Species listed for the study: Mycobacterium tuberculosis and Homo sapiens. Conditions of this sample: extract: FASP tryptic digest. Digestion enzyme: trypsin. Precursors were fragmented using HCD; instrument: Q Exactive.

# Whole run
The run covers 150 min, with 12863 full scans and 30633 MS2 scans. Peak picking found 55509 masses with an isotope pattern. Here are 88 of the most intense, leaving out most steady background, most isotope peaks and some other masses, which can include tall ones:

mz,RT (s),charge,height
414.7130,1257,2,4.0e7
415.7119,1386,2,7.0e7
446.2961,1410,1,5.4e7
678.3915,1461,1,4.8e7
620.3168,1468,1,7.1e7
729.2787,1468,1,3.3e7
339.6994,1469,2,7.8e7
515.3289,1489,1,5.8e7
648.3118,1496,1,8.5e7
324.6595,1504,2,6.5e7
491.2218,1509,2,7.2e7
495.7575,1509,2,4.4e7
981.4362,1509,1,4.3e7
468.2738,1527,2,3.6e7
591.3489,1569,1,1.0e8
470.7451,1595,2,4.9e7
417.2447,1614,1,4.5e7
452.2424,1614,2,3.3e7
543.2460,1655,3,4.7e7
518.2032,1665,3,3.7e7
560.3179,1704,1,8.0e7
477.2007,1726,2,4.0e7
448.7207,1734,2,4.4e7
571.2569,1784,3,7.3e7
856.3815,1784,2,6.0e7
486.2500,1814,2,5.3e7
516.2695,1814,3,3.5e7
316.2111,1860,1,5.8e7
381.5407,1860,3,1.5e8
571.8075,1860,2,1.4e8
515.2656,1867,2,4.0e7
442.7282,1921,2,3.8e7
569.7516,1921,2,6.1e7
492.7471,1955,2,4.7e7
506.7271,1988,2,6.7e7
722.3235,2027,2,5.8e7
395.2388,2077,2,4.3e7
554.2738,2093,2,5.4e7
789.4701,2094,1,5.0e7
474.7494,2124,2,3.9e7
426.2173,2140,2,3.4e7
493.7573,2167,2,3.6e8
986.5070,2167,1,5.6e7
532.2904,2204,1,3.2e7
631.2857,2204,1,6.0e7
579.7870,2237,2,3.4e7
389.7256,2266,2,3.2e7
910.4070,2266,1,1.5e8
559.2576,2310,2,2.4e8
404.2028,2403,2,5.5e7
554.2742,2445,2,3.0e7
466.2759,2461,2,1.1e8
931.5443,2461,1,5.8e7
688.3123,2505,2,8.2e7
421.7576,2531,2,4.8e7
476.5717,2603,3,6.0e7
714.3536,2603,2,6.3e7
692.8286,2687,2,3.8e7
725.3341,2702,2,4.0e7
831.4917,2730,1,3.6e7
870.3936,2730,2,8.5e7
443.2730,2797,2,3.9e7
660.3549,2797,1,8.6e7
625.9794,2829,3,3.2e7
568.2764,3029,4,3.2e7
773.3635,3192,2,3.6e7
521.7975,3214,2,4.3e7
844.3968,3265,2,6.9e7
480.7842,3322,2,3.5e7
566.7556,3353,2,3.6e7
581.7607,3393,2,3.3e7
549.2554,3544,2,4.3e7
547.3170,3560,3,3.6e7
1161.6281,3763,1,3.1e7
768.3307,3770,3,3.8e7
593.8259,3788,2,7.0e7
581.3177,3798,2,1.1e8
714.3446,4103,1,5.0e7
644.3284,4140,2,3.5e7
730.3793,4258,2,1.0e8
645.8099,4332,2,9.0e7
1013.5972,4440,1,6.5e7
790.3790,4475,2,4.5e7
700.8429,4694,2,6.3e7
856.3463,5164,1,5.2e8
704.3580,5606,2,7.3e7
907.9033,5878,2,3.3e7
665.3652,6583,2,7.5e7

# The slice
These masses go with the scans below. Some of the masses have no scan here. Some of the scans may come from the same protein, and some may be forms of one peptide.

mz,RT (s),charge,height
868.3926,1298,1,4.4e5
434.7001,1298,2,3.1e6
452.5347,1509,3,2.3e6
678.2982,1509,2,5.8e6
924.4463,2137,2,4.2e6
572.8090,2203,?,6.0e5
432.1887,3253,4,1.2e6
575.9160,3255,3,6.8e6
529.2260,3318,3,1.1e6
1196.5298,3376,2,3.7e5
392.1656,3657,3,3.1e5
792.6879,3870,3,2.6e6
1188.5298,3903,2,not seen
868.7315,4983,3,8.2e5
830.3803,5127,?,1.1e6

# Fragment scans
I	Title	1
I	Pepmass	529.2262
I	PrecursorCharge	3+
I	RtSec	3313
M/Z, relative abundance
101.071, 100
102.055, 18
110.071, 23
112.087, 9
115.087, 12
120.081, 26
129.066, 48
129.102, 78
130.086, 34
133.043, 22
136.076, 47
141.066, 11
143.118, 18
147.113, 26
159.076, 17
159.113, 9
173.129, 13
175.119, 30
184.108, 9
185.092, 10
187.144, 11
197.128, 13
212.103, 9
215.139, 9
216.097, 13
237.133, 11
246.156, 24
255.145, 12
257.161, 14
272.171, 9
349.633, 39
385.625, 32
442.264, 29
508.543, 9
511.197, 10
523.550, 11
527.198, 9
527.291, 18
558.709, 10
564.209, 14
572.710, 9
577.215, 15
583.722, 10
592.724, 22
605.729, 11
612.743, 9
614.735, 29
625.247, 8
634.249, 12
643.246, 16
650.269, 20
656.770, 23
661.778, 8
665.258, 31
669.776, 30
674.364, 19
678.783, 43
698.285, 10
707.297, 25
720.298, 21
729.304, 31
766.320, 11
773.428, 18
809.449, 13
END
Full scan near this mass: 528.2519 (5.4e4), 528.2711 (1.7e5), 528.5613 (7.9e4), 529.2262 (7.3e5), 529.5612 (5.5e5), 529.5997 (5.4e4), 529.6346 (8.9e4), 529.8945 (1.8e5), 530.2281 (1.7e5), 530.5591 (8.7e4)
Likeliest peptide: GATGGLC[Carbamidomethyl]DLTC[Carbamidomethyl]PPTK and a calcium ion in place of two protons (+37.947 Da), position not fixed by the fragments (weak)
Source protein: Mucin-5B (MUC5B, Q9HC84), if the peptide is right
Annotation:
a2 101.071
b2 129.066
y1-H2O 129.102
y1-NH3 130.086
Imm-C(cam) 133.043
y1 147.113
b3-H2O 212.103
int. TGG 216.097
y4 442.264
prec-NH3^3+ 523.550
y11^2+ 650.269
y12-H2O^2+ 669.776
y12^2+ 678.783
y13-H2O^2+ 720.298
y13^2+ 729.304

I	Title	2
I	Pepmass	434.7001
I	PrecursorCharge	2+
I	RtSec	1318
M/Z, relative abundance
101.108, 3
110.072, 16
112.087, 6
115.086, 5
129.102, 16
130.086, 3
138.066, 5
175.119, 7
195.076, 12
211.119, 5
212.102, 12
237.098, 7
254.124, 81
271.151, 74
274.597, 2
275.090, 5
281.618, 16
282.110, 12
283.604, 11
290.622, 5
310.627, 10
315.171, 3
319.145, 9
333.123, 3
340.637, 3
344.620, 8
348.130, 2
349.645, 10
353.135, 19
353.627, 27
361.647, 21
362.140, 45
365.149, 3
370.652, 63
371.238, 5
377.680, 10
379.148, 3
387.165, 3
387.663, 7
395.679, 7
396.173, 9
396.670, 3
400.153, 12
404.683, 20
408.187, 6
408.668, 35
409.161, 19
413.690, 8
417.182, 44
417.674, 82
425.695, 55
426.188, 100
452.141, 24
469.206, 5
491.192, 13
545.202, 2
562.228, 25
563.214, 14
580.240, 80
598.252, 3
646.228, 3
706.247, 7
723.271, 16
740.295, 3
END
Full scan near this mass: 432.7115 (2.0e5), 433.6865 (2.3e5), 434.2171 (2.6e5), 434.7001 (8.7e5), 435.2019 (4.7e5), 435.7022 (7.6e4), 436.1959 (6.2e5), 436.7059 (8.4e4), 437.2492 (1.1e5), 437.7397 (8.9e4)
Likeliest peptide: NREQVGK with a calcium ion in place of two protons (+37.947 Da); the site is not settled (strong)
Source protein: Mucin-5B (MUC5B, Q9HC84)
Annotation:
Imm-K 101.108
Imm-R-NH3 112.087
y1-H2O 129.102
y1-NH3 130.086
b2-NH3 254.124
b2 271.151
b4-H2O^2+ 274.597
b4-NH3^2+ 275.090
b4^2+ 283.604
y5-H2O^2+ 290.622
b6-NH3^2+ 353.135
b6^2+ 361.647
y6^2+ 377.680
prec-H2O^2+ 425.695
prec-NH3^2+ 426.188
y5-H2O 580.240
y5 598.252

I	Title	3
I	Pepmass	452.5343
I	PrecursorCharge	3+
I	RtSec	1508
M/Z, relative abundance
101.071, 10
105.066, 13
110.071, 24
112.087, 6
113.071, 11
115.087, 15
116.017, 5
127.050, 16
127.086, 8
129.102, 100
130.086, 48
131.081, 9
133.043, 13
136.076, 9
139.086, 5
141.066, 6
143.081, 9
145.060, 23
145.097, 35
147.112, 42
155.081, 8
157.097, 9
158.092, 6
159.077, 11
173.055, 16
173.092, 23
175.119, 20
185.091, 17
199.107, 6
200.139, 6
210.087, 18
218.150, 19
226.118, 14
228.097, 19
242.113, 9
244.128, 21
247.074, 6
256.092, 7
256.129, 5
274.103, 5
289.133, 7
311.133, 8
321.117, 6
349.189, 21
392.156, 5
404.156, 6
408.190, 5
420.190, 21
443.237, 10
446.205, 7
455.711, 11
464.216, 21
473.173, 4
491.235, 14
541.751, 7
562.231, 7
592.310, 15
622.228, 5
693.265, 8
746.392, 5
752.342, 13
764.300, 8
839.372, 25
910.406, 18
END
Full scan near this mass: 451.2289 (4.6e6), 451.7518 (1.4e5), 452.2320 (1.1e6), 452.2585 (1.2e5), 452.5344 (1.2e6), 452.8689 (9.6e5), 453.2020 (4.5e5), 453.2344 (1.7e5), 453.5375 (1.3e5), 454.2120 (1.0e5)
Likeliest peptide: DGTTAASC[Carbamidomethyl]KDMAK (very strong)
Source protein: Mucin-5B (MUC5B, Q9HC84)
Annotation:
y1-H2O 129.102
y1-NH3 130.086
Imm-C(cam) 133.043
a2 145.060
y1 147.112
b2 173.055
y2-H2O 200.139
y2 218.150
int. TAA-H2O 226.118
int. TAA 244.128
b3-H2O 256.092
b3 274.103
y3 349.189
int. C[Carbamidomethyl]KD 404.156
y7^2+ 420.190
y4-H2O 446.205
y8^2+ 455.711
y4 464.216
y10^2+ 541.751
y5 592.310
y6 752.342
y7 839.372
y8 910.406

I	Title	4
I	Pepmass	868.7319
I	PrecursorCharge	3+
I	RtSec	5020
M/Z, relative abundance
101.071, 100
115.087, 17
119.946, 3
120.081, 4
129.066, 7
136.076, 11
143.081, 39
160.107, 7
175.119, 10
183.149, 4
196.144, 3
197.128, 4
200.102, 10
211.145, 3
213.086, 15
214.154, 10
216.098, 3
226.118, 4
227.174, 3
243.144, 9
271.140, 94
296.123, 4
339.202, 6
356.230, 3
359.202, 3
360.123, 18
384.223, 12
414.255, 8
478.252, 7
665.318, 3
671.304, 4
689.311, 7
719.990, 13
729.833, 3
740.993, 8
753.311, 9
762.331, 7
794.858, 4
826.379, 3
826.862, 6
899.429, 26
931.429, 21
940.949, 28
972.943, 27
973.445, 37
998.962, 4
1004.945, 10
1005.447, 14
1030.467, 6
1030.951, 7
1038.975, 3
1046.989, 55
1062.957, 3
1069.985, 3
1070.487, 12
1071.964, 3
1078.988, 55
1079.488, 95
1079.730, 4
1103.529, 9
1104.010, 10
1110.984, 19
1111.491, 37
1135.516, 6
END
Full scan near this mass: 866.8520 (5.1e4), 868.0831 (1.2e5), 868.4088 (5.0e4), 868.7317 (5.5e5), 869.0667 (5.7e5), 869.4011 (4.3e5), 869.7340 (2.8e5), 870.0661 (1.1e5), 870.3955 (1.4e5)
Likeliest peptide: AAQLPDM[Oxidation]PLEELGQQVDC[Carbamidomethyl]DRM[Oxidation]R (strong)
Source protein: Mucin-5B (MUC5B, Q9HC84)
Annotation:
Imm-Q 101.071
a2 115.087
b2 143.081
y1 175.119
a3 243.144
b3 271.140
int. QLP 339.202
a4 356.230
int. PDM[Oxidation] 360.123
b4 384.223
y3-CH4SO 414.255
y3 478.252
y5-CH4SO 689.311
y5 753.311
y15-CH4SO^2+ 899.429
y15^2+ 931.429
y16-CH4SO^2+ 972.943
y16-CH4SO^2+ M+1 973.445
y16^2+ 1004.945
y16^2+ M+1 1005.447
y18-CH4SO^2+ 1078.988
y18-CH4SO^2+ M+1 1079.488
y18^2+ 1110.984
y18^2+ M+1 1111.491

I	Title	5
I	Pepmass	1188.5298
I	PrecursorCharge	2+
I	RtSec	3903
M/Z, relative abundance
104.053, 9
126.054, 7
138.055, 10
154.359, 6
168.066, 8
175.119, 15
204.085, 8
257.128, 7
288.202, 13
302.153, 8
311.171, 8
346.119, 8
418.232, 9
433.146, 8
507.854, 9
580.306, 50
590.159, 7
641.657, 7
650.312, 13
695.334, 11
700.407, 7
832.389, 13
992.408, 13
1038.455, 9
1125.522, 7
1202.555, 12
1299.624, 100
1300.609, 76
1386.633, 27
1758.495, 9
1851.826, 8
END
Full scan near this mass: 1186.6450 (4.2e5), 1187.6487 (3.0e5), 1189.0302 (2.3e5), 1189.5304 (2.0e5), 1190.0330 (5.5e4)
Likeliest peptide: GLMC[Carbamidomethyl]ANSQQSPPLC[Carbamidomethyl]HDYELR (very strong)
Source protein: Mucin-5B (MUC5B, Q9HC84)
Annotation:
Imm-M 104.053
y1 175.119
y2 288.202
b3 302.153
int. C[Carbamidomethyl]AN 346.119
int. C[Carbamidomethyl]ANS 433.146
y4 580.306
y10^2+ 650.312
y5 695.334
y6 832.389
y7 992.408
y9 1202.555
y10 1299.624
y11 1386.633

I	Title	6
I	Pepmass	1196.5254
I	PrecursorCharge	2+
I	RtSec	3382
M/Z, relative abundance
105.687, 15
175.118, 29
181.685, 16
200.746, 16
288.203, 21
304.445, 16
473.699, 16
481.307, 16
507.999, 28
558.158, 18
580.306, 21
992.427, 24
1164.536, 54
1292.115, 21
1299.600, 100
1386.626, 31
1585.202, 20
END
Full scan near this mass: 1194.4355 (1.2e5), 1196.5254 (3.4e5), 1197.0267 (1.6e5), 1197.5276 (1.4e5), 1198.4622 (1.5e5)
Relative to scan 5, this peptide measures about 15.99 Da heavier. Shared peaks include scan 5's y1, y2, y4, y7, y10 and y11.
Likeliest peptide: GLM[Oxidation]C[Carbamidomethyl]ANSQQSPPLC[Carbamidomethyl]HDYELR (strong)
Source protein: Mucin-5B (MUC5B, Q9HC84)
Annotation:
y1 175.118
y2 288.203
y4 580.306
y7 992.427
y10 1299.600
y11 1386.626

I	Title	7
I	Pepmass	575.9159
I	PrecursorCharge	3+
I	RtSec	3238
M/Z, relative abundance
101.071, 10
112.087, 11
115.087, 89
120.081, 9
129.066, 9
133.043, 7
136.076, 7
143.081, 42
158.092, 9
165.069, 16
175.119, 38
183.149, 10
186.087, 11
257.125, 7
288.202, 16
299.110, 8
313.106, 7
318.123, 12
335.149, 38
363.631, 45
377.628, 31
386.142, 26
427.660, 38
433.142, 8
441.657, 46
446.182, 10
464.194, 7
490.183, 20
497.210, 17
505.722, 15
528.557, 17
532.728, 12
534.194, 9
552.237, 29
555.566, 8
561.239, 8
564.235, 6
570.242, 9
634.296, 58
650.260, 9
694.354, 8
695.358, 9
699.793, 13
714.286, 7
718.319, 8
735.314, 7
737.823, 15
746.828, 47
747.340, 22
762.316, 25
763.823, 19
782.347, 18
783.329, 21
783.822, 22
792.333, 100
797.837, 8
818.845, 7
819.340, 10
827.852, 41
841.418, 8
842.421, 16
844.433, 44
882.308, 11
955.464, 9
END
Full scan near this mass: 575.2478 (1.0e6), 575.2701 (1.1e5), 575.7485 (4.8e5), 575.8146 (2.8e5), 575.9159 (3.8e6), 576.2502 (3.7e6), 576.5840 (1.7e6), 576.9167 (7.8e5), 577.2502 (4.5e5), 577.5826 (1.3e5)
Likeliest peptide: AAGGAVC[Carbamidomethyl]EQPLGLEC[Carbamidomethyl]R and a calcium ion in place of two protons (+37.947 Da), position not fixed by the fragments (strong)
Source protein: Mucin-5B (MUC5B, Q9HC84)
Annotation:
Imm-Q 101.071
Imm-R-NH3 112.087
a2 115.087
int. AG 129.066
Imm-C(cam) 133.043
b2 143.081
y1-NH3 158.092
y1 175.119
int. AGG 186.087
b4 257.125
y2-NH3 318.123
y2 335.149
y3-H2O 446.182
y3 464.194
y14^3+ 528.557
y15^3+ 552.237
y9-H2O^2+ 561.239
y9^2+ 570.242
y5 634.296
y10^2+ 650.260
y11^2+ 699.793
y12^2+ 735.314
y13^2+ 763.823
y14-H2O^2+ 783.329
y14-NH3^2+ 783.822
y14^2+ 792.333
y15-H2O^2+ 818.845
y15-NH3^2+ 819.340
y15^2+ 827.852
y7 844.433
b9 882.308
y8-NH3 955.464

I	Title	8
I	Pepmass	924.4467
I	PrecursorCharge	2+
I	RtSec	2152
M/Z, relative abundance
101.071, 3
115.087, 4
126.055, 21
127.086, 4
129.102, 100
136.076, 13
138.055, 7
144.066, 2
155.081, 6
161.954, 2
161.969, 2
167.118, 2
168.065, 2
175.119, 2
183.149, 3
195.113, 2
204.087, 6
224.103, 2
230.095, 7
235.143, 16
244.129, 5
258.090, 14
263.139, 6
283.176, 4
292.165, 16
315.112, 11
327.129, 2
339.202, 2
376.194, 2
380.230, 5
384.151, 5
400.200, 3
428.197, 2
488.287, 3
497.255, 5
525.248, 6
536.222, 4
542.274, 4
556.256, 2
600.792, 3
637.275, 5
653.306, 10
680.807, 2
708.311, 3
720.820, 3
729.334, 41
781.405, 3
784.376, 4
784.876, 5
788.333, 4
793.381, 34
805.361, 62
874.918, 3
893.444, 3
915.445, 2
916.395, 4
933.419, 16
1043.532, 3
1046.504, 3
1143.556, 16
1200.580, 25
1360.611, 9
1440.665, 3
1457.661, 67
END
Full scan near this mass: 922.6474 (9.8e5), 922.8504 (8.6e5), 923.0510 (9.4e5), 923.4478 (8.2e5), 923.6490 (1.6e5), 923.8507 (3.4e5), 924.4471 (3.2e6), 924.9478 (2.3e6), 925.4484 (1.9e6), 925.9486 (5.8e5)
Likeliest peptide: VYKPC[Carbamidomethyl]GPIQPATC[Carbamidomethyl]NSR (very strong)
Source protein: Mucin-5B (MUC5B, Q9HC84)
Annotation:
Imm-Q 101.071
int. GP-CO 127.086
Imm-Y 136.076
int. GP 155.081
y1 175.119
int. PC[Carbamidomethyl]-CO 230.095
a2 235.143
int. PC[Carbamidomethyl] 258.090
b2 263.139
int. YK 292.165
int. PC[Carbamidomethyl]G 315.112
int. PIQ 339.202
y3 376.194
int. C[Carbamidomethyl]GPI 428.197
b4 488.287
int. PC[Carbamidomethyl]GPI 525.248
y4 536.222
y11^2+ 600.792
y5 637.275
int. PC[Carbamidomethyl]GPIQ 653.306
y12^2+ 680.807
y6 708.311
y13-NH3^2+ 720.820
y13^2+ 729.334
b7-H2O 784.376
b14-H2O^2+ 784.876
y7-NH3 788.333
y14^2+ 793.381
y7 805.361
y15^2+ 874.918
prec-H2O^2+ 915.445
y8-NH3 916.395
y8 933.419
b9 1043.532
y9 1046.504
y10 1143.556
y11 1200.580
y12 1360.611
y13 1457.661

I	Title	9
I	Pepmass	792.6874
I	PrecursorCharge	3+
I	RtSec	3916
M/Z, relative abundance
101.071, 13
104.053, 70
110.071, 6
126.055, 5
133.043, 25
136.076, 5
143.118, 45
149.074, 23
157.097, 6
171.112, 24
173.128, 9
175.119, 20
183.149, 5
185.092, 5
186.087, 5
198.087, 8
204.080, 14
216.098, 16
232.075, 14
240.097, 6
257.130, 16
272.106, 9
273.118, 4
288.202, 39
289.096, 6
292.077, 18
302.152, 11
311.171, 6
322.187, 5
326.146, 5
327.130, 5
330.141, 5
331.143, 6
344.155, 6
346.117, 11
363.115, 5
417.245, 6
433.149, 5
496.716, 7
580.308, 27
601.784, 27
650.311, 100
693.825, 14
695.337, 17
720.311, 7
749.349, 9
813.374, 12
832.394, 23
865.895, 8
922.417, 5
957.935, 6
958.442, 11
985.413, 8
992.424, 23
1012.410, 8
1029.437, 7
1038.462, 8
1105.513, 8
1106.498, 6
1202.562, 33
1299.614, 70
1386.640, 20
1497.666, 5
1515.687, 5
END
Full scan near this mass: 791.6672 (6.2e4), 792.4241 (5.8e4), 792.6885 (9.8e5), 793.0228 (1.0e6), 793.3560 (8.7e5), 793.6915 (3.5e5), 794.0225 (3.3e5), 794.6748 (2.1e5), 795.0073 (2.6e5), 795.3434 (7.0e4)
Same neutral mass as scan 5, at another charge and at about the same time. Recurring here: scan 5's y4, y5, y6, y7, y9, y10, y10^2+ and y11.
Likeliest peptide: GLMC[Carbamidomethyl]ANSQQSPPLC[Carbamidomethyl]HDYELR (very strong)
Source protein: Mucin-5B (MUC5B, Q9HC84)
Annotation:
Imm-Q 101.071
Imm-M 104.053
Imm-H 110.071
Imm-C(cam) 133.043
Imm-Y 136.076
a2 143.118
int. SP-CO 157.097
b2 171.112
y1 175.119
int. SP 185.092
int. AN 186.087
int. SQ-H2O 198.087
int. C[Carbamidomethyl]A-CO 204.080
int. SQ 216.098
int. C[Carbamidomethyl]A 232.075
int. ANS 273.118
y2 288.202
int. MC[Carbamidomethyl] 292.077
b3 302.152
int. SQQ-H2O 326.146
int. NSQ 330.141
int. SQQ 344.155
int. C[Carbamidomethyl]AN 346.117
int. MC[Carbamidomethyl]A 363.115
y3 417.245
int. C[Carbamidomethyl]ANS 433.149
y7^2+ 496.716
y4 580.308
y9^2+ 601.784
y10^2+ 650.311
y11^2+ 693.825
y5 695.337
int. PPLC[Carbamidomethyl]HD 720.311
y12-NH3^2+ 749.349
y13-NH3^2+ 813.374
y6 832.394
y15^2+ 922.417
y16^2+ 957.935
y16^2+ M+1 958.442
y7 992.424
y17-NH3^2+ 1029.437
y8 1105.513
y9 1202.562
y10 1299.614
y11 1386.640
y12-NH3 1497.666

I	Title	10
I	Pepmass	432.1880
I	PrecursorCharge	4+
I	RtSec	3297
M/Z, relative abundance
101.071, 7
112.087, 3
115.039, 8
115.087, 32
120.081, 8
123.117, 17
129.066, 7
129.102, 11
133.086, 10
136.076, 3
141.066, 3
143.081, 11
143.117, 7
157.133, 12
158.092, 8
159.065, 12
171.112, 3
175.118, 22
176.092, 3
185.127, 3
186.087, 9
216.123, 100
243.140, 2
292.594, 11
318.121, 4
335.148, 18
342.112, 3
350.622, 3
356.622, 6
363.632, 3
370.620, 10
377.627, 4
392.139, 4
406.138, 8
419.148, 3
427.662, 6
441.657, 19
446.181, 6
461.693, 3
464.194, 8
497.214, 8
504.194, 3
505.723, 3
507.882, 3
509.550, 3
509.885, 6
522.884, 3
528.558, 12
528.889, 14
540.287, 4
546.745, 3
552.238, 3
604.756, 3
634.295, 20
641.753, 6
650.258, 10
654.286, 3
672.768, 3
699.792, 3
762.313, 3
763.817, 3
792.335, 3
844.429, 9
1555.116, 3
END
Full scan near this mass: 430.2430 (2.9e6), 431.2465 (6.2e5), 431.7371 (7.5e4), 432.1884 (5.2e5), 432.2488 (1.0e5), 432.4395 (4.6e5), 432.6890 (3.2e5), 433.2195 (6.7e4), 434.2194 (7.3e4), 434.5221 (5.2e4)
Same neutral mass as scan 7, in a different charge state. The peaks in common include scan 7's y2, y3, y5, y7, y10^2+, y11^2+, y13^2+ and y14^2+.
Likeliest peptide: AAGGAVC[Carbamidomethyl]EQPLGLEC[Carbamidomethyl]R, carrying a calcium ion in place of two protons (+37.947 Da) at an undetermined site (strong)
Source protein: Mucin-5B (MUC5B, Q9HC84)
Annotation:
Imm-Q 101.071
Imm-R-NH3 112.087
a2 115.087
b2 143.081
y1-NH3 158.092
y1 175.118
int. AGG 186.087
y2-NH3 318.121
y2 335.148
y3-H2O 446.181
y3 464.194
y5 634.295
y10-NH3^2+ 641.753
y10^2+ 650.258
y11^2+ 699.792
y13^2+ 763.817
y14^2+ 792.335
y7 844.429

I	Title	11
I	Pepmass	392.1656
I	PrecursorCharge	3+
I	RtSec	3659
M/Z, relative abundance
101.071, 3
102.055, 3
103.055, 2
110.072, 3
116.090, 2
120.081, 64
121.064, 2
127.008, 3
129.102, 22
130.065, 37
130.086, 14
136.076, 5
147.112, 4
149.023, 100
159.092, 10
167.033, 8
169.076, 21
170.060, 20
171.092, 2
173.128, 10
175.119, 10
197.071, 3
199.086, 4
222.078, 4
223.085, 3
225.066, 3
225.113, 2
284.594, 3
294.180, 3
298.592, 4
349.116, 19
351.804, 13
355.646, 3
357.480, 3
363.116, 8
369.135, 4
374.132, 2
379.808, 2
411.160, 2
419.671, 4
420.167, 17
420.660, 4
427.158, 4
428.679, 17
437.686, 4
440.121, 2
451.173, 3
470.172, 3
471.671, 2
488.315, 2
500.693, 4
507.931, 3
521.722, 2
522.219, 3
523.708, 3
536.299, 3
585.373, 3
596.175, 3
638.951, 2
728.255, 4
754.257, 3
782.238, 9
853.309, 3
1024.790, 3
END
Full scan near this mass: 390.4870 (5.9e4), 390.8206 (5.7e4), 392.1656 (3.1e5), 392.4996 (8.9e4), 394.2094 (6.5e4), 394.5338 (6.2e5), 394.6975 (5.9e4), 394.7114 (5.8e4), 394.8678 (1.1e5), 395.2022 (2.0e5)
Likeliest peptide: NWEQEGVFK + a calcium ion in place of two protons (+37.947 Da) (site open) (weak)
Source protein: Mucin-5B (MUC5B, Q9HC84), if the peptide is right
Annotation:
Imm-Q 101.071
Imm-E 102.055
Imm-F 120.081
y1-H2O 129.102
y1-NH3 130.086
y1 147.112
Imm-W 159.092
y2 294.180
y7-H2O^2+ 428.679
y7^2+ 437.686
a3 440.121
y8-H2O^2+ 521.722
b4 596.175
b6 782.238

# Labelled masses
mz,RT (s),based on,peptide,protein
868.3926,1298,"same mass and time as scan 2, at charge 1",NREQVGK with a calcium ion in place of two protons (+37.947 Da) (unlocalised),MUC5B
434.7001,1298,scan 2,NREQVGK with a calcium ion in place of two protons (+37.947 Da) (unlocalised),MUC5B
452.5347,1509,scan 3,DGTTAASC[Carbamidomethyl]KDMAK,MUC5B
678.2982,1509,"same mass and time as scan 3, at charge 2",DGTTAASC[Carbamidomethyl]KDMAK,MUC5B
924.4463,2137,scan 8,VYKPC[Carbamidomethyl]GPIQPATC[Carbamidomethyl]NSR,MUC5B
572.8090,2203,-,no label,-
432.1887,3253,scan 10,"AAGGAVC[Carbamidomethyl]EQPLGLEC[Carbamidomethyl]R, carrying a calcium ion in place of two protons (+37.947 Da) at an undetermined site",MUC5B
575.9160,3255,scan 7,AAGGAVC[Carbamidomethyl]EQPLGLEC[Carbamidomethyl]R with a calcium ion in place of two protons (+37.947 Da); the site is not settled,MUC5B
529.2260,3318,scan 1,GATGGLC[Carbamidomethyl]DLTC[Carbamidomethyl]PPTK with a calcium ion in place of two protons (+37.947 Da) (unlocalised) (only a guess),"MUC5B, if the peptide is right"
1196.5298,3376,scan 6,GLM[Oxidation]C[Carbamidomethyl]ANSQQSPPLC[Carbamidomethyl]HDYELR,MUC5B
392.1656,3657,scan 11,"NWEQEGVFK and a calcium ion in place of two protons (+37.947 Da), position not fixed by the fragments (uncertain)","MUC5B, if the peptide is right"
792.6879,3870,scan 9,GLMC[Carbamidomethyl]ANSQQSPPLC[Carbamidomethyl]HDYELR,MUC5B
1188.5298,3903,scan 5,GLMC[Carbamidomethyl]ANSQQSPPLC[Carbamidomethyl]HDYELR,MUC5B
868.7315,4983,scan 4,AAQLPDM[Oxidation]PLEELGQQVDC[Carbamidomethyl]DRM[Oxidation]R,MUC5B
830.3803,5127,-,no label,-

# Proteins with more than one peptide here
- Scans 2, 3, 4, 5, 6, 7, 8, 9 and 10: 6 peptides of Mucin-5B (MUC5B, Q9HC84). These scans cover residues 1382-1423, 2346-2361, 2389-2395, 5236-5248 and 5364-5379 of its 5762 residues. Scans 1 and 11 may belong here too.